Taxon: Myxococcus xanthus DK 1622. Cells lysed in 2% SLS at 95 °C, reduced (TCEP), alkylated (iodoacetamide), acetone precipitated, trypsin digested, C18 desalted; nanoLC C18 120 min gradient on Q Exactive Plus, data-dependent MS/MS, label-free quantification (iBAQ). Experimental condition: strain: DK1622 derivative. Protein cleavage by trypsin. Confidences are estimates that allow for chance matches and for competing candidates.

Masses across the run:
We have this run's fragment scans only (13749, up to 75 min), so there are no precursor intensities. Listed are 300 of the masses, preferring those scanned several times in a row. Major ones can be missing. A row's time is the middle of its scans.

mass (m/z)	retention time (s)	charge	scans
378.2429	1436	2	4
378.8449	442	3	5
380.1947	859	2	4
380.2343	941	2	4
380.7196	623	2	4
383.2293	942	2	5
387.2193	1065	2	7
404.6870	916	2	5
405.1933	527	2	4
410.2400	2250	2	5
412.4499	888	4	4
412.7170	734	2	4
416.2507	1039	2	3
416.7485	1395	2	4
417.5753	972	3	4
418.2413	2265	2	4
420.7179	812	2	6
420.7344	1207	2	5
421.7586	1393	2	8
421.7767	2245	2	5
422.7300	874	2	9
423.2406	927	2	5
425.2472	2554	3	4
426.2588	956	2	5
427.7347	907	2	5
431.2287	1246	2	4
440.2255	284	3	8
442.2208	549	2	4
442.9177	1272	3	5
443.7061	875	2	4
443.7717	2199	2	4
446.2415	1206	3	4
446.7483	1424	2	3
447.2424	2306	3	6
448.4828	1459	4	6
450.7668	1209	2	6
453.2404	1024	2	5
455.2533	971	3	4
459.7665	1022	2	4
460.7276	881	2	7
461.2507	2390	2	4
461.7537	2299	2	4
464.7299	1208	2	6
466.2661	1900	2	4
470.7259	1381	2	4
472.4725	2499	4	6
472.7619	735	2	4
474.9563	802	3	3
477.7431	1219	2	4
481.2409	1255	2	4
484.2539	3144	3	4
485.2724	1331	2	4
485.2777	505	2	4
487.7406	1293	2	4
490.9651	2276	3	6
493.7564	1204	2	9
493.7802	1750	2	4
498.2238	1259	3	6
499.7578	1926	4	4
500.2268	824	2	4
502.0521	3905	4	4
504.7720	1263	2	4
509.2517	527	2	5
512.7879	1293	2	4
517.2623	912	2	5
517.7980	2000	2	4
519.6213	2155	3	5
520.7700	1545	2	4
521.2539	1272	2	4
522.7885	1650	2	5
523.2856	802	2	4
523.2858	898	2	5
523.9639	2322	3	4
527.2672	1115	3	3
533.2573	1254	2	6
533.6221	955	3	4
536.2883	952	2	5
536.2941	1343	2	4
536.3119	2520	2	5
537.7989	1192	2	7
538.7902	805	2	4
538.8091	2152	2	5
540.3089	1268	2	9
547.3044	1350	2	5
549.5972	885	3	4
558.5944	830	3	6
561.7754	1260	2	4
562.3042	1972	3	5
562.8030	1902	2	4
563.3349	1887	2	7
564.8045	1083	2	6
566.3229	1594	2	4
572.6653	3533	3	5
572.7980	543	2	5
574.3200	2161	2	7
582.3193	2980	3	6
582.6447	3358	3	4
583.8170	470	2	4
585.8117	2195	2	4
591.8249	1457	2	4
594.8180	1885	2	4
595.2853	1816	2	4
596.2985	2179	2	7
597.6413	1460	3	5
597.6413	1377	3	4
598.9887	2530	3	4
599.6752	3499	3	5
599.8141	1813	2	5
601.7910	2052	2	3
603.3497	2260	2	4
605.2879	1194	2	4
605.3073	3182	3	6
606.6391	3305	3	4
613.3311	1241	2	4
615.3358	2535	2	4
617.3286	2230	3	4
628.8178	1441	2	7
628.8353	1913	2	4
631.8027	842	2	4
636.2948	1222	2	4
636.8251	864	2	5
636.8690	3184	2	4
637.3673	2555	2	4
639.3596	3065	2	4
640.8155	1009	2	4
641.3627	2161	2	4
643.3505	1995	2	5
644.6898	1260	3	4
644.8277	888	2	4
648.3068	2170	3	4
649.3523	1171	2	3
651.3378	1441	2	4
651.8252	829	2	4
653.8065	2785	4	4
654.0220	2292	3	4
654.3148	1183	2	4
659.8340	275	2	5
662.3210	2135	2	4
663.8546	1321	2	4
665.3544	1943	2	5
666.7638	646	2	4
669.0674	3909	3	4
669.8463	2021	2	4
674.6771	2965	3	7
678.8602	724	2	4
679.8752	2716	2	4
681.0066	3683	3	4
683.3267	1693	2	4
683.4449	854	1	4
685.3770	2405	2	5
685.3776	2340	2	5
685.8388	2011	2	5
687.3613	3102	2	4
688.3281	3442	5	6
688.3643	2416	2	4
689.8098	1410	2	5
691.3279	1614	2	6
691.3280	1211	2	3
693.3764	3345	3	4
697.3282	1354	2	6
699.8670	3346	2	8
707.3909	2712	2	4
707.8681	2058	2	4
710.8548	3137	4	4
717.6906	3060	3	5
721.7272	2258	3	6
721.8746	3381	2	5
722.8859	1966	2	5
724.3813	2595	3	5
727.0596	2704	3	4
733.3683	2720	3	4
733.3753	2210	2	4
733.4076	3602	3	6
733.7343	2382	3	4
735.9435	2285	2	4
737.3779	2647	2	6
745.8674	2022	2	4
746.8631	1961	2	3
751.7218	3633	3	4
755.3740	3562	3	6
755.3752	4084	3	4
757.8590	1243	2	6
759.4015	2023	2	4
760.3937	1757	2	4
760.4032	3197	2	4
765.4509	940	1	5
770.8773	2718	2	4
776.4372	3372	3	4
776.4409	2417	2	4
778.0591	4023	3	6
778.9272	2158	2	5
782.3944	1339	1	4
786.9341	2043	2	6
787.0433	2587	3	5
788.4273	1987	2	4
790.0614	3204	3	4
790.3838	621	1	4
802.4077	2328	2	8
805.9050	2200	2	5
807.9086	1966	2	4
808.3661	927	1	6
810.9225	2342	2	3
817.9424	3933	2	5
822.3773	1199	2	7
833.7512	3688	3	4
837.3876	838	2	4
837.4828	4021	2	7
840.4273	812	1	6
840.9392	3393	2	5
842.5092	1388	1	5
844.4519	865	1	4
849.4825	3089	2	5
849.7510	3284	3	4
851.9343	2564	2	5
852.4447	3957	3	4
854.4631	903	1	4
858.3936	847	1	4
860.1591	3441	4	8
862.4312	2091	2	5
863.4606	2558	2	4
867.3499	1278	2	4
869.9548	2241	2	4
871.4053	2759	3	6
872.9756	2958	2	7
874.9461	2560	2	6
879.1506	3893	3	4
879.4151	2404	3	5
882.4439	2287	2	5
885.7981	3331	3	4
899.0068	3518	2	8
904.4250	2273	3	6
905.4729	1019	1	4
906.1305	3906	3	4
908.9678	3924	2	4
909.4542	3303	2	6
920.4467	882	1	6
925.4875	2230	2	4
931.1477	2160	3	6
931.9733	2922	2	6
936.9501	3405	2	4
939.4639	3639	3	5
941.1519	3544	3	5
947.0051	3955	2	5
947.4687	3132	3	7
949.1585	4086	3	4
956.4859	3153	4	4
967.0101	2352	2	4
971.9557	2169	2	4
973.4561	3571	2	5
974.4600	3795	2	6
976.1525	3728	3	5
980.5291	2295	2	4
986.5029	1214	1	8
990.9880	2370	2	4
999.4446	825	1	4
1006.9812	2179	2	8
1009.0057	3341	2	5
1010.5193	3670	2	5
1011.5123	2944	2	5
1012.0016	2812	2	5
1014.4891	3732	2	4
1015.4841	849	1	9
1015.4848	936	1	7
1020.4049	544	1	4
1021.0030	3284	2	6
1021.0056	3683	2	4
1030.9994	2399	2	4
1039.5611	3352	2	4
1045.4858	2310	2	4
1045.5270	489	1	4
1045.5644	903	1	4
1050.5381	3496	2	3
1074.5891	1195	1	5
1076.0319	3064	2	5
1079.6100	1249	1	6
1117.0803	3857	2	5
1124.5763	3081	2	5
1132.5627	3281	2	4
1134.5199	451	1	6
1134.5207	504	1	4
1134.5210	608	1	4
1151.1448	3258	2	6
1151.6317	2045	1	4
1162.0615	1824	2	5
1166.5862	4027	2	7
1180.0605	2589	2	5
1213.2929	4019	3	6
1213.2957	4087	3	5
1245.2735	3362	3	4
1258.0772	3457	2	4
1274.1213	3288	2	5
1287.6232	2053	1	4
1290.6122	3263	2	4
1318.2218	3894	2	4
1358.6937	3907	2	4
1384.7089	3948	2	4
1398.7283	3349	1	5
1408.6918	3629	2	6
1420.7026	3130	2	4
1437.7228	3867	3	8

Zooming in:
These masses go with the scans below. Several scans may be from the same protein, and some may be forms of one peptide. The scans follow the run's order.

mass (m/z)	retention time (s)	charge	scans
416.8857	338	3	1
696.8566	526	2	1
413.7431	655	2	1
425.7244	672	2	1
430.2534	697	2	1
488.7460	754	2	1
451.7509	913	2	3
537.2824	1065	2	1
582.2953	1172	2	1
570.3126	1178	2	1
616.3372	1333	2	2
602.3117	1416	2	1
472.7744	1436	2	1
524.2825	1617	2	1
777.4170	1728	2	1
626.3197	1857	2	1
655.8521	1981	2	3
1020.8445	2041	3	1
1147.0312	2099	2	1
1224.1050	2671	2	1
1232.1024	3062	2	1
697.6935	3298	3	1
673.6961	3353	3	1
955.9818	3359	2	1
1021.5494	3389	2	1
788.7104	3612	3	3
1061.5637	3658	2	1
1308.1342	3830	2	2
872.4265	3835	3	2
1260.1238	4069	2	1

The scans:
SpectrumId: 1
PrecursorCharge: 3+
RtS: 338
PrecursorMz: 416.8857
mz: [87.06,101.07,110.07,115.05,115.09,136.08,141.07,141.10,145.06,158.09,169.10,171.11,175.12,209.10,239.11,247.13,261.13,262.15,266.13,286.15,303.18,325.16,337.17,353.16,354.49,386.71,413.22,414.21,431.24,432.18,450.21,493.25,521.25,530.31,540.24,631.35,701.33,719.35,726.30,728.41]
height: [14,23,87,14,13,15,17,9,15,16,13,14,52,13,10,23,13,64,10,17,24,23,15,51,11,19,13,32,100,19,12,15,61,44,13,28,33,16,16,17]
Proposed sequence: SGAHPAPTVQQR
Conf.: firm
Protein: Lipoprotein (MXAN_3689, Q1D647)
Peaks accounted for: [(101.07, "Imm-Q"), (110.07, "Imm-H"), (141.10, "PA-CO internal"), (145.06, "b2"), (158.09, "y1-NH3"), (169.10, "PA internal"), (175.12, "y1"), (209.10, "AH internal"), (261.13, "b6^2"), (266.13, "GAH internal"), (286.15, "y2-NH3"), (303.18, "y2"), (325.16, "a4"), (353.16, "b4"), (413.22, "y3-H2O"), (414.21, "y3-NH3"), (431.24, "y3"), (450.21, "b5"), (493.25, "a6"), (521.25, "b6"), (530.31, "y4"), (631.35, "y5"), (701.33, "b8-H2O"), (719.35, "b8"), (728.41, "y6")]

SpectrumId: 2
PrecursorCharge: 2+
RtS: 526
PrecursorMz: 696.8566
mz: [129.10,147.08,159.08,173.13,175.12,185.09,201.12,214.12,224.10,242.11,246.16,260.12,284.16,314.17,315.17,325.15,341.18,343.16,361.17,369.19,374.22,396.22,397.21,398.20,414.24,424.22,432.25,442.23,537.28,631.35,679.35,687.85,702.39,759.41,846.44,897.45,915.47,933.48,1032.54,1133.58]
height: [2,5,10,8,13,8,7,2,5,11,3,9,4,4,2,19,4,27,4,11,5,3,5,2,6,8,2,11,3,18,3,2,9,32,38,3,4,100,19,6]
Proposed sequence: TGTTVSSGAGTVQAR
Conf.: firm
Protein: Methyl-accepting protein RppA (rppA, Q1CZX9)
Peaks accounted for: [(159.08, "b2"), (173.13, "TV-CO internal"), (175.12, "y1"), (201.12, "TV internal"), (242.11, "b3-H2O"), (246.16, "y2"), (260.12, "b3"), (343.16, "b4-H2O"), (361.17, "b4"), (374.22, "y3"), (442.23, "b5-H2O"), (631.35, "y6"), (687.85, "precursor-H2O^2"), (702.39, "y7"), (759.41, "y8"), (846.44, "y9"), (915.47, "y10-H2O"), (933.48, "y10"), (1032.54, "y11"), (1133.58, "y12")]

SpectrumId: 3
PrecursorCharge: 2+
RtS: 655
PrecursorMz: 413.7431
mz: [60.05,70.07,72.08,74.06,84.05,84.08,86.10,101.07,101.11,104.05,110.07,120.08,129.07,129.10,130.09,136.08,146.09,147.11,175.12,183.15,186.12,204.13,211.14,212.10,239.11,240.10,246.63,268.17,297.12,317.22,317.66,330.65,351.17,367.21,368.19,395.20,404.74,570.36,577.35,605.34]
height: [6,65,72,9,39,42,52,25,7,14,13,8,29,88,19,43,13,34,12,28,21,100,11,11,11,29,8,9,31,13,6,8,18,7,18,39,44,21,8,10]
Proposed sequence: QQGVPIGK
Conf.: firm
Protein: DUF2135 domain-containing protein (MXAN_0582, Q1DES3)
Peaks accounted for: [(70.07, "Imm-P"), (72.08, "Imm-V"), (84.05, "Imm-Q-NH3"), (84.08, "Imm-K-NH3"), (86.10, "Imm-L/I"), (101.07, "a1"), (101.11, "Imm-K"), (129.10, "y1-H2O"), (130.09, "y1-NH3"), (147.11, "y1"), (183.15, "PI-CO internal"), (186.12, "y2-H2O"), (204.13, "y2"), (211.14, "PI internal"), (239.11, "b2-H2O"), (240.10, "b2-NH3"), (268.17, "PIG internal"), (297.12, "b3-NH3"), (317.22, "y3"), (395.20, "b4-H2O"), (404.74, "precursor-H2O^2"), (570.36, "y6"), (605.34, "b6-H2O")]

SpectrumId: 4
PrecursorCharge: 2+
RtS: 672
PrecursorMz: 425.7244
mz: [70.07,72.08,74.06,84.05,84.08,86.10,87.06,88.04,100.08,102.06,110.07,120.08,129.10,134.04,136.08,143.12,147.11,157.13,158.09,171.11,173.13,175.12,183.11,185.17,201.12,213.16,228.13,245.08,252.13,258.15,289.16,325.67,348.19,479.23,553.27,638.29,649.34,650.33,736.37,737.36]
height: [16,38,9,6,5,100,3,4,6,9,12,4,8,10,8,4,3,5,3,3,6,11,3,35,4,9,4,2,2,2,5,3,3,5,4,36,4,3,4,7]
Proposed sequence: LVGYENR
Conf.: good
Could also be: IVYEGNR, speculative
Protein: von Willebrand factor type A domain protein (MXAN_3574, Q1D6F9)
Peaks accounted for, taking the likeliest candidate: [(72.08, "Imm-V"), (84.05, "Imm-E-H2O"), (86.10, "Imm-L/I"), (87.06, "Imm-N"), (102.06, "Imm-E"), (136.08, "Imm-Y"), (158.09, "y1-NH3"), (175.12, "y1"), (185.17, "a2"), (213.16, "b2"), (289.16, "y2"), (638.29, "y5"), (737.36, "y6")]

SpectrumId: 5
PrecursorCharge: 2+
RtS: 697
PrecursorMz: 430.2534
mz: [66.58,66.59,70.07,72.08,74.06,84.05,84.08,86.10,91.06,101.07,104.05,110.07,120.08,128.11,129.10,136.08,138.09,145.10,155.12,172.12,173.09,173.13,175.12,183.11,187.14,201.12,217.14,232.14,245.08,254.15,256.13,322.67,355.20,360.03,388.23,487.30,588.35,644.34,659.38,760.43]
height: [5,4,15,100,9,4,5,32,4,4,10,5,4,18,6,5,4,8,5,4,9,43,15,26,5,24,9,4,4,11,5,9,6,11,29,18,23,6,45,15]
Proposed sequence: VTATVGVGR
Conf.: firm
Protein: Uncharacterized protein (MXAN_4181, Q1D4R7)
Peaks accounted for: [(72.08, "Imm-V"), (74.06, "Imm-T"), (145.10, "TA-CO internal"), (173.09, "TA internal"), (173.13, "a2"), (175.12, "y1"), (183.11, "b2-H2O"), (201.12, "b2"), (232.14, "y2"), (254.15, "b3-H2O"), (355.20, "b4-H2O"), (388.23, "y4"), (487.30, "y5"), (588.35, "y6"), (659.38, "y7"), (760.43, "y8")]

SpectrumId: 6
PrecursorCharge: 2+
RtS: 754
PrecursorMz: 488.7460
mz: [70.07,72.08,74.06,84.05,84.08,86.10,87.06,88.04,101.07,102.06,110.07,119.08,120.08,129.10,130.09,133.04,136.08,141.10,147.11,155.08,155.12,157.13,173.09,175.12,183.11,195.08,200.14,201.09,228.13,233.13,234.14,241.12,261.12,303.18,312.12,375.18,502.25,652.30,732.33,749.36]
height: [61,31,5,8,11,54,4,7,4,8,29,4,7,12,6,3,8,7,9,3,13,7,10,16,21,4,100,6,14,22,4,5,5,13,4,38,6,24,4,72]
Proposed sequence: NLPYGEQR
Conf.: firm
Protein: Branched chain amino acid ABC transporter, ATP-binding protein (livG, Q1CXU4)
Peaks accounted for: [(70.07, "Imm-P"), (84.05, "Imm-E-H2O"), (86.10, "Imm-L/I"), (87.06, "a1"), (101.07, "Imm-Q"), (102.06, "Imm-E"), (136.08, "Imm-Y"), (175.12, "y1"), (200.14, "a2"), (228.13, "b2"), (233.13, "PY-CO internal"), (261.12, "PY internal"), (303.18, "y2"), (375.18, "y6^2"), (652.30, "y5"), (732.33, "y6-NH3"), (749.36, "y6")]

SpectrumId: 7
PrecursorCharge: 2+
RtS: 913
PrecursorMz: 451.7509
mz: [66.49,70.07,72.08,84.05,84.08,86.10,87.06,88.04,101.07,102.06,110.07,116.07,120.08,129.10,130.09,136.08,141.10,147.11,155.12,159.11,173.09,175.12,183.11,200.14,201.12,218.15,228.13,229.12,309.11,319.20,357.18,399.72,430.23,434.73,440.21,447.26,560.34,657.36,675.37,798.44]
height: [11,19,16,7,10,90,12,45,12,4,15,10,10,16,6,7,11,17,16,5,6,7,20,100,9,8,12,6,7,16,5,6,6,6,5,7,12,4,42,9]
Proposed sequence: NIDLQTAK
Conf.: firm
Protein: PilN (pilN, Q306N5)
Peaks accounted for: [(84.05, "Imm-Q-NH3"), (84.08, "Imm-K-NH3"), (86.10, "Imm-L/I"), (87.06, "a1"), (88.04, "Imm-D"), (101.07, "Imm-Q"), (129.10, "y1-H2O"), (130.09, "y1-NH3"), (147.11, "y1"), (173.09, "TA internal"), (200.14, "a2"), (201.12, "y2-NH3"), (218.15, "y2"), (228.13, "b2"), (229.12, "ID internal"), (319.20, "y3"), (357.18, "DLQ internal"), (430.23, "y4-NH3"), (447.26, "y4"), (560.34, "y5"), (657.36, "y6-H2O"), (675.37, "y6")]

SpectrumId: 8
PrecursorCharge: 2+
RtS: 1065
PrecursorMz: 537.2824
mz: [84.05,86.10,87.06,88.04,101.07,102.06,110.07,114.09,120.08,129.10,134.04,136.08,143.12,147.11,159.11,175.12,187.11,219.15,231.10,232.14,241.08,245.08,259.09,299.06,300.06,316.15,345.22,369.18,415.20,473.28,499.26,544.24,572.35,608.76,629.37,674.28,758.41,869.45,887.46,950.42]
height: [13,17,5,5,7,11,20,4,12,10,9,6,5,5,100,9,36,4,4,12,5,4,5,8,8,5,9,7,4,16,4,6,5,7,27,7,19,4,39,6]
Proposed sequence: SVEEGVQLGR
Conf.: firm
Protein: Methyl-accepting protein RppA (rppA, Q1CZX9)
Peaks accounted for: [(84.05, "Imm-E-H2O"), (86.10, "Imm-L/I"), (101.07, "Imm-Q"), (102.06, "Imm-E"), (159.11, "a2"), (175.12, "y1"), (187.11, "b2"), (231.10, "EE-CO internal"), (232.14, "y2"), (241.08, "EE-H2O internal"), (259.09, "EE internal"), (316.15, "b3"), (345.22, "y3"), (473.28, "y4"), (572.35, "y5"), (629.37, "y6"), (758.41, "y7"), (869.45, "y8-H2O"), (887.46, "y8")]

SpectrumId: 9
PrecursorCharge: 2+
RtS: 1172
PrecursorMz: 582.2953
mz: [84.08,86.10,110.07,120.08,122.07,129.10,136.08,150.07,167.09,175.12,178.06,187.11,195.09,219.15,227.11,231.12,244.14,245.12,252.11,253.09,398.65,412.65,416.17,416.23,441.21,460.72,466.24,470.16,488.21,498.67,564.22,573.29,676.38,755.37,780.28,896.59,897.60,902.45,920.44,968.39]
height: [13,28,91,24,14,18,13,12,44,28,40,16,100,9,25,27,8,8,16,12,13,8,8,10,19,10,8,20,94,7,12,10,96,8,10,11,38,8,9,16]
Proposed sequence: SREDPLGFSR
Conf.: firm
Protein: Signal peptide peptidase SppA, 36K type (sppA, Q1D9H3)
Peaks accounted for: [(86.10, "Imm-L/I"), (120.08, "Imm-F"), (175.12, "y1"), (227.11, "b2-NH3"), (244.14, "b2"), (245.12, "y2-NH3"), (460.72, "y8^2"), (466.24, "y4"), (488.21, "b4"), (573.29, "precursor-H2O^2"), (676.38, "y6"), (755.37, "b7"), (902.45, "b8"), (920.44, "y8")]

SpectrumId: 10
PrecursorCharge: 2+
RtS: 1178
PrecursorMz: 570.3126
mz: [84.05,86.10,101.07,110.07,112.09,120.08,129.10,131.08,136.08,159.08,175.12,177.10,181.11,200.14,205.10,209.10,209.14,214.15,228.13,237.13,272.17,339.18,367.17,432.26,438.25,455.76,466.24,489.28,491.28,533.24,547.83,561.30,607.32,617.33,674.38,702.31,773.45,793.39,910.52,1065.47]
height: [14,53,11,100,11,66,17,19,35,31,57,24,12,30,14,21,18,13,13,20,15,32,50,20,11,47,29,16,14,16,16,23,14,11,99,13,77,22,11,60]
Proposed sequence: SAAHVIESLGR
Conf.: firm
Protein: Methyl-accepting protein RppA (rppA, Q1CZX9)
Peaks accounted for: [(84.05, "Imm-E-H2O"), (86.10, "Imm-L/I"), (110.07, "Imm-H"), (112.09, "Imm-R-NH3"), (131.08, "a2"), (159.08, "b2"), (175.12, "y1"), (181.11, "AH-CO internal"), (209.10, "AH internal"), (209.14, "HV-CO internal"), (237.13, "HV internal"), (339.18, "a4"), (367.17, "b4"), (432.26, "y4"), (438.25, "a5"), (455.76, "y8^2"), (466.24, "b5"), (491.28, "y9^2"), (561.30, "y5"), (674.38, "y6"), (773.45, "y7"), (910.52, "y8")]

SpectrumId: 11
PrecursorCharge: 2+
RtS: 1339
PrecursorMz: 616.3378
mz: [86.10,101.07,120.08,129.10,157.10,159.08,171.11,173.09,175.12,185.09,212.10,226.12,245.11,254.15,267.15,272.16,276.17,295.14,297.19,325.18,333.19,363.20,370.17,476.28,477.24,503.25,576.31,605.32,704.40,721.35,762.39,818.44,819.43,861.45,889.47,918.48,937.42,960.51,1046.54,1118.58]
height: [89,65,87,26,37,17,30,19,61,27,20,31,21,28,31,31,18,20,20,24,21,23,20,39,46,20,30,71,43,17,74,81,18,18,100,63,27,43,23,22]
Proposed sequence: LGTAANVELSTR
Conf.: firm
Protein: Ig domain protein (MXAN_5098, Q1D271)
Peaks accounted for: [(86.10, "Imm-L/I"), (159.08, "GT internal"), (171.11, "b2"), (173.09, "TA internal"), (175.12, "y1"), (254.15, "b3-H2O"), (272.16, "b3"), (276.17, "y2"), (325.18, "b4-H2O"), (363.20, "y3"), (476.28, "y4"), (605.32, "y5"), (704.40, "y6"), (818.44, "y7"), (889.47, "y8"), (960.51, "y9"), (1118.58, "y11")]
Likely interfering peptide: SPQGVWVGTSGR (2+, m/z 615.82): b2 185.09, y5 477.24, y6 576.31, y7 762.39, y9 918.48, y10 1046.54

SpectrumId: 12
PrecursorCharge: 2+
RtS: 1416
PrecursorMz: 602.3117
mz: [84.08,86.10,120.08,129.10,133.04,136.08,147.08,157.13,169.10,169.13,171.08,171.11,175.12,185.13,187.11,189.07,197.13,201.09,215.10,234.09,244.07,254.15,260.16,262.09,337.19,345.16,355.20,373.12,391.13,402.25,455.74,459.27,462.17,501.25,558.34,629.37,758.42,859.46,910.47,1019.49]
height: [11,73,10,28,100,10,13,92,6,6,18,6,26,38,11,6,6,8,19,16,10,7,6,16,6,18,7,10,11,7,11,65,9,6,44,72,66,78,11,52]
Proposed sequence: ALC(cam)TEAVGNIR
Conf.: firm
Protein: Lipoprotein (MXAN_3689, Q1D647)
Peaks accounted for: [(86.10, "Imm-L/I"), (133.04, "Imm-C(cam)"), (157.13, "a2"), (171.11, "AV internal"), (175.12, "y1"), (185.13, "b2"), (201.09, "EA internal"), (234.09, "C(cam)T-CO internal"), (244.07, "C(cam)T-H2O internal"), (262.09, "C(cam)T internal"), (345.16, "b3"), (373.12, "C(cam)TE-H2O internal"), (391.13, "C(cam)TE internal"), (402.25, "y3"), (459.27, "y4"), (462.17, "C(cam)TEA internal"), (501.25, "y9-H2O^2"), (558.34, "y5"), (629.37, "y6"), (758.42, "y7"), (859.46, "y8"), (1019.49, "y9")]

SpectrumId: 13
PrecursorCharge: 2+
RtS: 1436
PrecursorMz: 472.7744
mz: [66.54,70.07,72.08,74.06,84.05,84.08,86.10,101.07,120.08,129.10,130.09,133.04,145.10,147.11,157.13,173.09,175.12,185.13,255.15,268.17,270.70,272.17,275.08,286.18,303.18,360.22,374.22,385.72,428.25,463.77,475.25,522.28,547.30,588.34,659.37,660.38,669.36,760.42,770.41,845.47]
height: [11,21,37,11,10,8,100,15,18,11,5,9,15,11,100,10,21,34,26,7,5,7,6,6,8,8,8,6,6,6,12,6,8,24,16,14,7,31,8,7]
Proposed sequence: ALTALDNVK
Conf.: firm
Protein: Branched chain amino acid ABC transporter, ATP-binding protein (livG, Q1CXU4)
Peaks accounted for: [(72.08, "Imm-V"), (74.06, "Imm-T"), (84.08, "Imm-K-NH3"), (86.10, "Imm-L/I"), (129.10, "y1-H2O"), (130.09, "y1-NH3"), (145.10, "TA-CO internal"), (147.11, "y1"), (157.13, "a2"), (173.09, "TA internal"), (185.13, "b2"), (268.17, "b3-H2O"), (286.18, "b3"), (360.22, "y3"), (428.25, "y8-H2O^2"), (463.77, "precursor-H2O^2"), (475.25, "y4"), (588.34, "y5"), (659.37, "y6"), (760.42, "y7")]

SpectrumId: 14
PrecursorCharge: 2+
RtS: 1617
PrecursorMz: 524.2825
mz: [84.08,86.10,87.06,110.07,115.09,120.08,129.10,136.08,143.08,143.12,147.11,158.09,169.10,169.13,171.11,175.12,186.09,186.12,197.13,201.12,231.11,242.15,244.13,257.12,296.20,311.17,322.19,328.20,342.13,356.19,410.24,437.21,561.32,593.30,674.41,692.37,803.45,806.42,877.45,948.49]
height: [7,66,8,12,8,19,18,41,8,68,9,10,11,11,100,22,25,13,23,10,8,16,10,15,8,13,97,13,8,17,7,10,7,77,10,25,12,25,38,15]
Proposed sequence: VAANVGVDFR
Conf.: firm
Protein: OmpA domain protein (MXAN_5598, Q1D0T6)
Peaks accounted for: [(87.06, "Imm-N"), (115.09, "AA-CO internal"), (120.08, "Imm-F"), (143.08, "AA internal"), (143.12, "a2"), (158.09, "y1-NH3"), (171.11, "b2"), (175.12, "y1"), (186.09, "AN internal"), (242.15, "b3"), (257.12, "AAN internal"), (322.19, "y2"), (328.20, "a4"), (356.19, "b4"), (437.21, "y3"), (593.30, "y5"), (692.37, "y6"), (806.42, "y7"), (877.45, "y8"), (948.49, "y9")]

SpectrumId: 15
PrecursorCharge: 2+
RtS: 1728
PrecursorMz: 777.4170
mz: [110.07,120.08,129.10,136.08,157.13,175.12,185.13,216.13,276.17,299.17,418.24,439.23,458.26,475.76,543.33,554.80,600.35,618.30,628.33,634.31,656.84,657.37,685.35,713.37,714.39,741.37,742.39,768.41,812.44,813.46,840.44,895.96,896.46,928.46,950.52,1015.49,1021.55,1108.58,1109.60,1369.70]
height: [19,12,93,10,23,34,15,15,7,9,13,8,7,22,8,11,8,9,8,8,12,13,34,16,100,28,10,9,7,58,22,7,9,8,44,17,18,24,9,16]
Proposed sequence: ALGGFSAHVGGGPGLTR
Conf.: firm
Protein: OmpA domain protein (MXAN_5598, Q1D0T6)
Peaks accounted for: [(110.07, "Imm-H"), (120.08, "Imm-F"), (157.13, "a2"), (175.12, "y1"), (185.13, "b2"), (276.17, "y2"), (299.17, "b4"), (475.76, "y10^2"), (543.33, "y5"), (554.80, "y12^2"), (600.35, "y6"), (628.33, "y13^2"), (656.84, "y14^2"), (657.37, "y7"), (685.35, "y15^2"), (713.37, "a8"), (714.39, "y8"), (741.37, "b8"), (768.41, "precursor-H2O^2"), (812.44, "a9"), (813.46, "y9"), (840.44, "b9"), (950.52, "y10"), (1021.55, "y11"), (1108.58, "y12"), (1369.70, "y15")]

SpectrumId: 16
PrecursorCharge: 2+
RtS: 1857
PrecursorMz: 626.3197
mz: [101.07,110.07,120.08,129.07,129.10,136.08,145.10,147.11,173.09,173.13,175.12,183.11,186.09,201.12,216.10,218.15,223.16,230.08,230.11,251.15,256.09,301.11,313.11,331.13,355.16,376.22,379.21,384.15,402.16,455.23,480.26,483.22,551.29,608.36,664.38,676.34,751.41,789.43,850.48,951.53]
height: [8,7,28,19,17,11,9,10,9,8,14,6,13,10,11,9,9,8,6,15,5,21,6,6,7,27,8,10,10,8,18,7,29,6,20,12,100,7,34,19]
Proposed sequence: AGGDTVSLATGFR
Conf.: firm
Protein: Uncharacterized protein (MXAN_4466, Q1D3Y6)
Peaks accounted for: [(101.07, "a2"), (120.08, "Imm-F"), (129.07, "b2"), (145.10, "AT-CO internal"), (173.09, "AT internal"), (173.13, "TV-CO internal"), (175.12, "y1"), (183.11, "TV-H2O internal"), (186.09, "b3"), (201.12, "TV internal"), (230.08, "GGD internal"), (230.11, "ATG internal"), (301.11, "b4"), (331.13, "GGDT internal"), (379.21, "y3"), (402.16, "b5"), (480.26, "y4"), (483.22, "b6-H2O"), (551.29, "y5"), (664.38, "y6"), (751.41, "y7"), (850.48, "y8"), (951.53, "y9")]

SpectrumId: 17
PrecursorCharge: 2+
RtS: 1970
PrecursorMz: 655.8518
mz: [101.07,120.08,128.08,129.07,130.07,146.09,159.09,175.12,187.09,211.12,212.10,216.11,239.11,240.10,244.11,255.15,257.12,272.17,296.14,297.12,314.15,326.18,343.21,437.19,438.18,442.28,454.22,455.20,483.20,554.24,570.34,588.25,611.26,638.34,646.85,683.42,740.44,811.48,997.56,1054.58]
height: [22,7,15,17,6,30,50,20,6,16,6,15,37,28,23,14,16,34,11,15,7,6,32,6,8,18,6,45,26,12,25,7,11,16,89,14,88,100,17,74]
Proposed sequence: QQGWAGLQVAPR
Conf.: firm
Protein: OmpA domain protein (MXAN_6246, Q1CYZ8)
Peaks accounted for: [(101.07, "a1"), (129.07, "AG internal"), (159.09, "Imm-W"), (175.12, "y1"), (216.11, "GW-CO internal"), (239.11, "b2-H2O"), (240.10, "b2-NH3"), (244.11, "GW internal"), (255.15, "y2-NH3"), (257.12, "b2"), (272.17, "y2"), (296.14, "b3-H2O"), (297.12, "b3-NH3"), (314.15, "b3"), (326.18, "y3-NH3"), (343.21, "y3"), (442.28, "y4"), (483.20, "b4-NH3"), (554.24, "b5-NH3"), (570.34, "y5"), (611.26, "b6-NH3"), (646.85, "precursor-H2O^2"), (683.42, "y6"), (740.44, "y7"), (811.48, "y8"), (997.56, "y9"), (1054.58, "y10")]

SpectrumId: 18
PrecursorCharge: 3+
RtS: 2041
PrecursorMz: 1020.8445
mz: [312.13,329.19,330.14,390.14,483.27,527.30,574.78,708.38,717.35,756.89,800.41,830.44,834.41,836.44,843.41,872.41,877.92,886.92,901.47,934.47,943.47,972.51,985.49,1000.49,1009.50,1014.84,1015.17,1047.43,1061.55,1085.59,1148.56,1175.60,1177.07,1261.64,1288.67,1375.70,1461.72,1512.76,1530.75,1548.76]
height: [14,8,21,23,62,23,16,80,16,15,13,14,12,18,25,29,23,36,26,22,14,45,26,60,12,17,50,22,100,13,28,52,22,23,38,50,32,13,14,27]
Proposed sequence: RLAADETDLYIAESHSLNPQQPQPGPGR
Conf.: firm
Protein: Uncharacterized protein (MXAN_4466, Q1D3Y6)
Peaks accounted for: [(312.13, "SHS internal"), (329.19, "y3"), (483.27, "y5"), (527.30, "b5"), (574.78, "b10^2"), (708.38, "y7"), (756.89, "y14^2"), (800.41, "y15^2"), (834.41, "b15-H2O^2"), (836.44, "y8"), (843.41, "b15^2"), (872.41, "b8"), (877.92, "b16-H2O^2"), (886.92, "b16^2"), (934.47, "b17-H2O^2"), (943.47, "b17^2"), (985.49, "b9"), (1000.49, "b18^2"), (1014.84, "precursor-H2O^3"), (1015.17, "precursor-NH3^3"), (1061.55, "y10"), (1148.56, "b10"), (1175.60, "y11"), (1177.07, "b21^2"), (1261.64, "b11"), (1288.67, "y12"), (1375.70, "y13"), (1461.72, "b13"), (1512.76, "y14"), (1530.75, "b14-H2O"), (1548.76, "b14")]

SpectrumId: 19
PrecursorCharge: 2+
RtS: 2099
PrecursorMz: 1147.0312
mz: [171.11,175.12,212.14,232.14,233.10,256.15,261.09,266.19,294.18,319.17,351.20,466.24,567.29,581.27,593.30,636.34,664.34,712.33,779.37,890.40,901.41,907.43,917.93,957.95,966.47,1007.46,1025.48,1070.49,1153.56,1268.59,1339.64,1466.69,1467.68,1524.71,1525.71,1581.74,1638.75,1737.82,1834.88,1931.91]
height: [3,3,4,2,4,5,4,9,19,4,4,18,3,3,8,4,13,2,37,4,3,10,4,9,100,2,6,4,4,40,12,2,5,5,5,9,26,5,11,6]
Proposed sequence: EMTPPVGGGQAPTYQPTDFSGR
Conf.: firm
Protein: Ig domain protein (MXAN_5098, Q1D271)
Peaks accounted for: [(175.12, "y1"), (232.14, "y2"), (233.10, "a2"), (261.09, "b2"), (294.18, "PPV internal"), (319.17, "y3"), (351.20, "PPVG internal"), (466.24, "y4"), (581.27, "y5"), (712.33, "b7"), (779.37, "y7"), (890.40, "y8-NH3"), (907.43, "y8"), (917.93, "y18^2"), (957.95, "y19-NH3^2"), (966.47, "y19^2"), (1007.46, "b11-H2O"), (1025.48, "b11"), (1070.49, "y9"), (1268.59, "y11"), (1339.64, "y12"), (1467.68, "y13"), (1524.71, "y14"), (1525.71, "y14 M+1"), (1581.74, "y15"), (1638.75, "y16"), (1737.82, "y17"), (1834.88, "y18"), (1931.91, "y19")]

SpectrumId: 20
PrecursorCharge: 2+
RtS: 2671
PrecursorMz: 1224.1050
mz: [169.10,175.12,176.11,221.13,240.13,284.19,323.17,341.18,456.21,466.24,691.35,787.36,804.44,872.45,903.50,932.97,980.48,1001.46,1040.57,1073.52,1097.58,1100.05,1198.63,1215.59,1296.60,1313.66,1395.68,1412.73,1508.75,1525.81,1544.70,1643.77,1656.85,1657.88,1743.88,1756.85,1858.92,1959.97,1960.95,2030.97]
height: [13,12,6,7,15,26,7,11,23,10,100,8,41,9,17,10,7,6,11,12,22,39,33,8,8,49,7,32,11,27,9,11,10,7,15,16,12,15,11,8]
Proposed sequence: FTPAATDSMLVDTGHVLPQGAYR
Conf.: firm
Protein: OmpA domain protein (MXAN_6246, Q1CYZ8)
Peaks accounted for: [(169.10, "PA internal"), (175.12, "y1"), (221.13, "a2"), (240.13, "PAA internal"), (341.18, "TPAA internal"), (456.21, "PAATD internal"), (466.24, "y4"), (691.35, "y6"), (804.44, "y7"), (872.45, "y16^2"), (903.50, "y8"), (980.48, "y18^2"), (1040.57, "y9"), (1097.58, "y10"), (1100.05, "y21^2"), (1198.63, "y11"), (1215.59, "precursor-NH3^2"), (1313.66, "y12"), (1412.73, "y13"), (1525.81, "y14"), (1544.70, "b15"), (1643.77, "b16"), (1656.85, "y15"), (1743.88, "y16"), (1756.85, "b17"), (1858.92, "y17"), (1959.97, "y18")]

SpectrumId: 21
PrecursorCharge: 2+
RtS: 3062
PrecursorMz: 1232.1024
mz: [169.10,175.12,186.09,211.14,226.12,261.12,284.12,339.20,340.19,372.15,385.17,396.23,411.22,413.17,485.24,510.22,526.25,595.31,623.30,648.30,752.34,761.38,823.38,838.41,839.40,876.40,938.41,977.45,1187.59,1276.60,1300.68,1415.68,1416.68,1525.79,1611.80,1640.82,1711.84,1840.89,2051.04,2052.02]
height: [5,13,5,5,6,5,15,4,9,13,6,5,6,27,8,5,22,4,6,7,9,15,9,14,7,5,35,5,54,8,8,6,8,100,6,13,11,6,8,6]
Proposed sequence: PADEPLEADPQLPLTDITQEDR
Conf.: good
Peaks accounted for: [(169.10, "b2"), (175.12, "y1"), (211.14, "PL internal"), (226.12, "PQ internal"), (284.12, "b3"), (339.20, "PQL internal"), (340.19, "EPL internal"), (385.17, "a4"), (411.22, "PLEA internal"), (413.17, "b4"), (510.22, "b5"), (526.25, "PLEAD internal"), (595.31, "a6"), (623.30, "b6"), (648.30, "y5"), (752.34, "b7"), (761.38, "y6"), (823.38, "b8"), (876.40, "y7"), (938.41, "b9"), (977.45, "y8"), (1187.59, "y10"), (1276.60, "b12"), (1300.68, "y11"), (1525.79, "y13"), (1640.82, "y14"), (1711.84, "y15"), (1840.89, "y16"), (2051.04, "y18")]

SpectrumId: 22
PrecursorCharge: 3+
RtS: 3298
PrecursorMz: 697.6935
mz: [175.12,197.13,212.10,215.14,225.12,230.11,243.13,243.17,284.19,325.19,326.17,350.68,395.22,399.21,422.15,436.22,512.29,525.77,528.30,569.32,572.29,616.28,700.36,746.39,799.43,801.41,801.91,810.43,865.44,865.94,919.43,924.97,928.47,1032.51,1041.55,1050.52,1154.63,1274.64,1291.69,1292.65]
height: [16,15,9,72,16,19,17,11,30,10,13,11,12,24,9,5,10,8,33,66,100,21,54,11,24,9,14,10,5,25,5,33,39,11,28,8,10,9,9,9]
Proposed sequence: ELTQQAEHLLEVMGLSHR
Conf.: firm
Protein: Branched chain amino acid ABC transporter, ATP-binding protein (livG, Q1CXU4)
Peaks accounted for: [(175.12, "y1"), (212.10, "TQ-H2O internal"), (215.14, "a2"), (225.12, "b2-H2O"), (230.11, "TQ internal"), (243.13, "b2"), (326.17, "b3-H2O"), (350.68, "y6^2"), (399.21, "y3"), (525.77, "b9^2"), (569.32, "y5"), (700.36, "y6"), (746.39, "y13^2"), (799.43, "y7"), (801.41, "y14-H2O^2"), (801.91, "y14-NH3^2"), (810.43, "y14^2"), (865.44, "y15-H2O^2"), (865.94, "y15-NH3^2"), (919.43, "b8-H2O"), (924.97, "y16^2"), (928.47, "y8"), (1032.51, "b9-H2O"), (1041.55, "y9"), (1050.52, "b9"), (1154.63, "y10"), (1274.64, "b11-H2O"), (1291.69, "y11"), (1292.65, "b11")]

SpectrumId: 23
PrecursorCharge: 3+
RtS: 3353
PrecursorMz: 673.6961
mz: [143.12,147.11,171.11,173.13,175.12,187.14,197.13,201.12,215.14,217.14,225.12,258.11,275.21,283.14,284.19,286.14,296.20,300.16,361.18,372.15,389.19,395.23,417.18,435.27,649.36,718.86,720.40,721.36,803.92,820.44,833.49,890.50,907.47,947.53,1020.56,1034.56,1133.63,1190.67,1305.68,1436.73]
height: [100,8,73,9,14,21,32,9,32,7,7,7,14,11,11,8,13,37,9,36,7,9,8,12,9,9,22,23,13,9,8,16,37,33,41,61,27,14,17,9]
Proposed sequence: AVELGLMDGIISSTELDKK
Conf.: firm
Protein: Signal peptide peptidase SppA, 36K type (sppA, Q1D9H3)
Peaks accounted for: [(143.12, "a2"), (147.11, "y1"), (171.11, "b2"), (173.13, "IS-CO internal"), (201.12, "IS internal"), (275.21, "y2"), (286.14, "DGI internal"), (300.16, "b3"), (395.23, "b4-H2O"), (417.18, "GLMD internal"), (718.86, "y13^2"), (803.92, "y15^2"), (820.44, "y7"), (907.47, "y8"), (1020.56, "y9"), (1133.63, "y10"), (1190.67, "y11"), (1305.68, "y12"), (1436.73, "y13")]
Likely interfering peptide: LTVSGGLAVDFLR (2+, m/z 674.39): y1 175.12, b2 215.14, y3 435.27, y5 649.36, y6 720.40, y7 833.49, y8 890.50, y9 947.53, y10 1034.56

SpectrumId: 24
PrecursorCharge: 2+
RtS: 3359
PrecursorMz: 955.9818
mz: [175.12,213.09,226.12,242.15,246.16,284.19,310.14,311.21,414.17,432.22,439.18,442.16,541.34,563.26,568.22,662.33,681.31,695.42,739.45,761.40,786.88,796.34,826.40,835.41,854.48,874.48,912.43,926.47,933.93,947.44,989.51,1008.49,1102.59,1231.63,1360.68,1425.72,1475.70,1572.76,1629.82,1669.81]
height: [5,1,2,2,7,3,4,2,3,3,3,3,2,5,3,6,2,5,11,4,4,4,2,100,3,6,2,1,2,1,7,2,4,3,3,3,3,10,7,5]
Proposed sequence: AGIPPDEELDLVVMGEAR
Conf.: firm
Protein: Signal peptide peptidase SppA, 36K type (sppA, Q1D9H3)
Peaks accounted for: [(175.12, "y1"), (242.15, "b3"), (246.16, "y2"), (310.14, "PPD internal"), (432.22, "y4"), (439.18, "PPDE internal"), (563.26, "y5"), (568.22, "PPDEE internal"), (662.33, "y6"), (681.31, "PPDEEL internal"), (761.40, "y7"), (786.88, "y14^2"), (826.40, "y15-H2O^2"), (835.41, "y15^2"), (874.48, "y8"), (989.51, "y9"), (1102.59, "y10"), (1231.63, "y11"), (1360.68, "y12"), (1475.70, "y13"), (1572.76, "y14"), (1669.81, "y15")]

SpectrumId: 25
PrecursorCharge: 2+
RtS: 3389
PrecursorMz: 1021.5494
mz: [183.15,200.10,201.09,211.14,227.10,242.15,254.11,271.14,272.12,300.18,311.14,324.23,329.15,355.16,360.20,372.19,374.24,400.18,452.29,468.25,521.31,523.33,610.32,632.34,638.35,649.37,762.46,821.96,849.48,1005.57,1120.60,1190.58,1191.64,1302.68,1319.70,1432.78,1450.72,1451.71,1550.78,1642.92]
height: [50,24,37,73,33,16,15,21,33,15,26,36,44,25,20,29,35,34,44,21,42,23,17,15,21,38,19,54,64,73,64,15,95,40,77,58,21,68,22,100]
Proposed sequence: AEAGAPLLQADGVSIQFGGLK
Conf.: firm
Protein: Branched chain amino acid ABC transporter, ATP-binding protein (livG, Q1CXU4)
Peaks accounted for: [(183.15, "PL-CO internal"), (200.10, "QA internal"), (201.09, "b2"), (211.14, "PL internal"), (242.15, "LQ internal"), (254.11, "b3-H2O"), (272.12, "b3"), (311.14, "b4-H2O"), (324.23, "PLL internal"), (329.15, "b4"), (372.19, "a5"), (374.24, "y4"), (400.18, "b5"), (452.29, "PLLQ internal"), (521.31, "y5"), (523.33, "PLLQA internal"), (610.32, "b7"), (632.34, "y6-NH3"), (638.35, "PLLQAD internal"), (649.37, "y6"), (762.46, "y7"), (821.96, "y16^2"), (849.48, "y8"), (1005.57, "y10"), (1120.60, "y11"), (1191.64, "y12"), (1302.68, "y13-NH3"), (1319.70, "y13"), (1432.78, "y14"), (1642.92, "y16")]

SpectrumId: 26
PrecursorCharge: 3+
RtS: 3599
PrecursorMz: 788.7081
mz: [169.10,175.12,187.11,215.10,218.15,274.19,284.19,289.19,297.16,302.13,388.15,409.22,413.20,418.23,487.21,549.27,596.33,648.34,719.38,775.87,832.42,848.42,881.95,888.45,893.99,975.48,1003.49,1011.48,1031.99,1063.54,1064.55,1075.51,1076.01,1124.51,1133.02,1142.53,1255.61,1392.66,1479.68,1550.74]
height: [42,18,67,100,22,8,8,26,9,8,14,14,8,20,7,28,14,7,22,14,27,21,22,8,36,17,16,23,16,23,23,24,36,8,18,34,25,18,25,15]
Proposed sequence: VDSGGGEVLASHLMYEAVMEAAK
Conf.: good
Protein: Signal peptide peptidase SppA, 36K type (sppA, Q1D9H3)
Peaks accounted for: [(187.11, "a2"), (215.10, "b2"), (218.15, "y2"), (289.19, "y3"), (302.13, "b3"), (409.22, "LASH internal"), (418.23, "y4"), (549.27, "y5"), (648.34, "y6"), (719.38, "y7"), (775.87, "y14^2"), (832.42, "y15^2"), (848.42, "y8"), (881.95, "y16^2"), (1003.49, "y19^2"), (1011.48, "y9"), (1031.99, "y20^2"), (1075.51, "y21^2"), (1076.01, "y21^2 M+1"), (1124.51, "y10-H2O"), (1133.02, "y22^2"), (1142.53, "y10"), (1255.61, "y11"), (1392.66, "y12"), (1479.68, "y13"), (1550.74, "y14")]

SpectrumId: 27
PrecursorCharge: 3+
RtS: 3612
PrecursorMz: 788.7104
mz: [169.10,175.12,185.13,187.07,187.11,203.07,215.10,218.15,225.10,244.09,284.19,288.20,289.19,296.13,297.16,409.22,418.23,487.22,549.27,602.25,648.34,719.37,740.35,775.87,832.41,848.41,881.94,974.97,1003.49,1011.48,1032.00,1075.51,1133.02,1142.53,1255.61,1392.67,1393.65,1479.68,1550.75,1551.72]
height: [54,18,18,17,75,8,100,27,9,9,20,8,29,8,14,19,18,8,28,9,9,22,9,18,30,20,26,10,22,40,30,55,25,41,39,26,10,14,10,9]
The same precursor as scan 26 and at about the same time. Recurring here: that scan's y14, y14^2, y15^2, y16^2, y19^2, y20^2, y21^2 and y22^2.
Proposed sequence: VDSGGGEVLASHLMYEAVMEAAK
Conf.: firm
Protein: Signal peptide peptidase SppA, 36K type (sppA, Q1D9H3)
Peaks accounted for: [(185.13, "LA internal"), (187.07, "GE internal"), (187.11, "a2"), (203.07, "DS internal"), (215.10, "b2"), (218.15, "y2"), (225.10, "SH internal"), (244.09, "GGE internal"), (289.19, "y3"), (296.13, "ASH internal"), (409.22, "LASH internal"), (418.23, "y4"), (549.27, "y5"), (602.25, "b7"), (648.34, "y6"), (719.37, "y7"), (740.35, "y13^2"), (775.87, "y14^2"), (832.41, "y15^2"), (848.41, "y8"), (881.94, "y16^2"), (974.97, "y18^2"), (1003.49, "y19^2"), (1011.48, "y9"), (1032.00, "y20^2"), (1075.51, "y21^2"), (1133.02, "y22^2"), (1142.53, "y10"), (1255.61, "y11"), (1392.67, "y12"), (1479.68, "y13"), (1550.75, "y14")]

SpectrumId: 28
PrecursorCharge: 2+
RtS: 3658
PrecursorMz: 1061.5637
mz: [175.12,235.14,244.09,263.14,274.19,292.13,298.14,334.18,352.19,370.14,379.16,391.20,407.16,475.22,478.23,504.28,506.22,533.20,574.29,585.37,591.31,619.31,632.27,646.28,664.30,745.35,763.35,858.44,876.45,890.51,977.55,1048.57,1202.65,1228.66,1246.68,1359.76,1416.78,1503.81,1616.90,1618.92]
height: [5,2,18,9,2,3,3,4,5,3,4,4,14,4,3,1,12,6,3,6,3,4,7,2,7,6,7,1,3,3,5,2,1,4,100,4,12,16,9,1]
Proposed sequence: DGAYVLSGIPTASGTFPLTVR
Conf.: firm
Protein: Ig domain protein (MXAN_5098, Q1D271)
Peaks accounted for: [(175.12, "y1"), (235.14, "YV-CO internal"), (244.09, "b3"), (263.14, "YV internal"), (274.19, "y2"), (292.13, "GAY internal"), (334.18, "AYV internal"), (379.16, "a4"), (391.20, "GAYV internal"), (407.16, "b4"), (478.23, "a5"), (506.22, "b5"), (585.37, "y5"), (591.31, "a6"), (619.31, "b6"), (745.35, "b8-H2O"), (763.35, "b8"), (858.44, "b9-H2O"), (876.45, "b9"), (890.51, "y8"), (1048.57, "y10"), (1228.66, "y12-H2O"), (1246.68, "y12"), (1359.76, "y13"), (1416.78, "y14"), (1503.81, "y15"), (1616.90, "y16")]

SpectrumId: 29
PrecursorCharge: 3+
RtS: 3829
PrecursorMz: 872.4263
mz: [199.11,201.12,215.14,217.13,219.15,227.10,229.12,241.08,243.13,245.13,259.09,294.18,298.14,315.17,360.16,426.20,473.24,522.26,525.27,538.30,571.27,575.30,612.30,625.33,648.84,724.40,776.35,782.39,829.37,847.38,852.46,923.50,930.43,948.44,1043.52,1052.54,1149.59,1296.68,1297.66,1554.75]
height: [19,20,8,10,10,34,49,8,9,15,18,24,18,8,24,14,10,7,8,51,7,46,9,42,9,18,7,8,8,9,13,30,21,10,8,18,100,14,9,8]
Proposed sequence: VEMLTSDATIEEFPEAQVSPFFK
Conf.: firm
Protein: PilN (pilN, Q306N5)
Peaks accounted for: [(199.11, "PE-CO internal"), (201.12, "a2"), (215.14, "LT internal"), (217.13, "FP-CO internal"), (227.10, "PE internal"), (229.12, "b2"), (241.08, "EE-H2O internal"), (243.13, "IE internal"), (245.13, "FP internal"), (259.09, "EE internal"), (294.18, "y2"), (298.14, "PEA internal"), (315.17, "QVS internal"), (360.16, "b3"), (426.20, "PEAQ internal"), (473.24, "b4"), (525.27, "PEAQV internal"), (538.30, "y4"), (575.30, "y10^2"), (612.30, "PEAQVS internal"), (625.33, "y5"), (648.84, "y11^2"), (724.40, "y6"), (776.35, "b7"), (847.38, "b8"), (852.46, "y7"), (923.50, "y8"), (930.43, "b9-H2O"), (948.44, "b9"), (1043.52, "b10-H2O"), (1052.54, "y9"), (1149.59, "y10"), (1554.75, "y13")]

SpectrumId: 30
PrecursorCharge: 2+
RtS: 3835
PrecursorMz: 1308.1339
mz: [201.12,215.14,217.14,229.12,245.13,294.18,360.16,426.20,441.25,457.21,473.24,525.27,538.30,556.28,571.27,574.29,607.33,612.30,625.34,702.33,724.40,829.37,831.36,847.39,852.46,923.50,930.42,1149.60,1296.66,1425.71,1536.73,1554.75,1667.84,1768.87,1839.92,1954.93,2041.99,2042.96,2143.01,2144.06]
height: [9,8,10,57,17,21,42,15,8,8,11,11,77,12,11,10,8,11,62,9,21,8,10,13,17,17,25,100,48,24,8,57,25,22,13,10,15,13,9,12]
Same neutral mass as scan 29, at another charge and at about the same time. Shared peaks include scan 29's y2, y4, y5, y6, y7, y8, y10 and y13.
Proposed sequence: VEMLTSDATIEEFPEAQVSPFFK
Conf.: firm
Protein: PilN (pilN, Q306N5)
Peaks accounted for: [(201.12, "a2"), (215.14, "LT internal"), (217.14, "ML-CO internal"), (229.12, "b2"), (245.13, "ML internal"), (294.18, "y2"), (360.16, "b3"), (426.20, "PEAQ internal"), (441.25, "y3"), (473.24, "b4"), (525.27, "PEAQV internal"), (538.30, "y4"), (556.28, "b5-H2O"), (574.29, "b5"), (607.33, "y5-H2O"), (612.30, "PEAQVS internal"), (625.34, "y5"), (724.40, "y6"), (829.37, "b8-H2O"), (847.39, "b8"), (852.46, "y7"), (923.50, "y8"), (930.42, "b9-H2O"), (1149.60, "y10"), (1296.66, "y11"), (1425.71, "y12"), (1536.73, "y13-H2O"), (1554.75, "y13"), (1667.84, "y14"), (1768.87, "y15"), (1839.92, "y16"), (1954.93, "y17"), (2041.99, "y18"), (2143.01, "y19")]

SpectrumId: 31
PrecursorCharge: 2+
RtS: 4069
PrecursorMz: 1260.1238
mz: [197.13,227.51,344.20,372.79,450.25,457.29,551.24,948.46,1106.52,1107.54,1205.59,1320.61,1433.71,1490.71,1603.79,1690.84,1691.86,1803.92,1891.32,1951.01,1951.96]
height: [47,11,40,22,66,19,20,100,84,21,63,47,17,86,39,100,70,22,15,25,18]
Proposed sequence: EDGAPVFLSLGLDVGTPGGTADAFGR
Conf.: good
Protein: OmpA domain protein (MXAN_6246, Q1CYZ8)
Peaks accounted for: [(197.13, "PV internal"), (344.20, "PVF internal"), (450.25, "y4"), (551.24, "b6-H2O"), (948.46, "y10"), (1106.52, "y12"), (1205.59, "y13"), (1320.61, "y14"), (1433.71, "y15"), (1490.71, "y16"), (1603.79, "y17"), (1690.84, "y18"), (1803.92, "y19"), (1951.01, "y20")]

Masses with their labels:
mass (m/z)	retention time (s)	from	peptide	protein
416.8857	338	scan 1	SGAHPAPTVQQR	Lipoprotein (Q1D647)
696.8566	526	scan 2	TGTTVSSGAGTVQAR	rppA
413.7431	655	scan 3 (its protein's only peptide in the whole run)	QQGVPIGK	DUF2135 domain-containing protein (Q1DES3) (rests on one peptide)
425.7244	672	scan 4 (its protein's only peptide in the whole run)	LVGYENR	von Willebrand factor type A domain protein (Q1D6F9) (rests on one peptide)
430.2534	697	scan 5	VTATVGVGR	Uncharacterized protein (Q1D4R7)
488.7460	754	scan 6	NLPYGEQR	livG
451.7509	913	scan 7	NIDLQTAK	pilN
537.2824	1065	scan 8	SVEEGVQLGR	rppA
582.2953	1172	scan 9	SREDPLGFSR	sppA
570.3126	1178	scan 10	SAAHVIESLGR	rppA
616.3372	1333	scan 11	LGTAANVELSTR	Ig domain protein (Q1D271)
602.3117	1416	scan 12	ALC(cam)TEAVGNIR	Lipoprotein (Q1D647)
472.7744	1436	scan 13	ALTALDNVK	livG
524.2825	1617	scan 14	VAANVGVDFR	OmpA domain protein (Q1D0T6)
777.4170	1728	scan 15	ALGGFSAHVGGGPGLTR	OmpA domain protein (Q1D0T6)
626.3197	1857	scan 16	AGGDTVSLATGFR	Uncharacterized protein (Q1D3Y6)
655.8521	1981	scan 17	QQGWAGLQVAPR	OmpA domain protein (Q1CYZ8)
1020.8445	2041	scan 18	RLAADETDLYIAESHSLNPQQPQPGPGR	Uncharacterized protein (Q1D3Y6)
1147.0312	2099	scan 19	EMTPPVGGGQAPTYQPTDFSGR	Ig domain protein (Q1D271)
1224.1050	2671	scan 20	FTPAATDSMLVDTGHVLPQGAYR	OmpA domain protein (Q1CYZ8)
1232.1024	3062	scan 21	PADEPLEADPQLPLTDITQEDR	-
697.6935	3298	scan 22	ELTQQAEHLLEVMGLSHR	livG
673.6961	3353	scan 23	AVELGLMDGIISSTELDKK	sppA
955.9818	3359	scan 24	AGIPPDEELDLVVMGEAR	sppA
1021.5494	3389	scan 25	AEAGAPLLQADGVSIQFGGLK	livG
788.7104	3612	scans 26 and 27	VDSGGGEVLASHLMYEAVMEAAK	sppA
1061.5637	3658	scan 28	DGAYVLSGIPTASGTFPLTVR	Ig domain protein (Q1D271)
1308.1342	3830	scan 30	VEMLTSDATIEEFPEAQVSPFFK	pilN
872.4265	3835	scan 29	VEMLTSDATIEEFPEAQVSPFFK	pilN
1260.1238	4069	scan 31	EDGAPVFLSLGLDVGTPGGTADAFGR	OmpA domain protein (Q1CYZ8)

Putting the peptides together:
- Scans 1 and 12: 2 peptides of Lipoprotein (MXAN_3689, Q1D647). These scans cover residues 84-94 and 210-221 of its 232 residues.
- Scans 2, 8 and 10: 3 peptides of Methyl-accepting protein RppA (rppA, Q1CZX9). These scans cover residues 297-311, 454-464 and 549-558 of its 723 residues.
- Scans 6, 13, 22 and 25: 4 peptides of Branched chain amino acid ABC transporter, ATP-binding protein (livG, Q1CXU4). These scans cover residues 10-30, 105-113, 159-176 and 183-190 of its 294 residues.
- Scans 7, 29 and 30: 2 peptides of PilN (pilN, Q306N5). These scans cover residues 170-200 of its 225 residues.
- Scans 9, 23, 24, 26 and 27: 4 peptides of Signal peptide peptidase SppA, 36K type (sppA, Q1D9H3). These scans cover residues 489-507, 551-560, 587-609 and 756-773 of its 832 residues.
- Scans 11, 19 and 28: 3 peptides of Ig domain protein (MXAN_5098, Q1D271). These scans cover residues 156-177, 537-548 and 658-678 of its 739 residues.
- Scans 14 and 15: 2 peptides of OmpA domain protein (MXAN_5598, Q1D0T6). These scans cover residues 2309-2318 and 2381-2397 of its 2699 residues.
- Scans 16 and 18: 2 peptides of Uncharacterized protein (MXAN_4466, Q1D3Y6). These scans cover residues 99-126 and 133-145 of its 392 residues.
- Scans 17, 20 and 31: 3 peptides of OmpA domain protein (MXAN_6246, Q1CYZ8). These scans cover residues 51-73 and 162-199 of its 538 residues.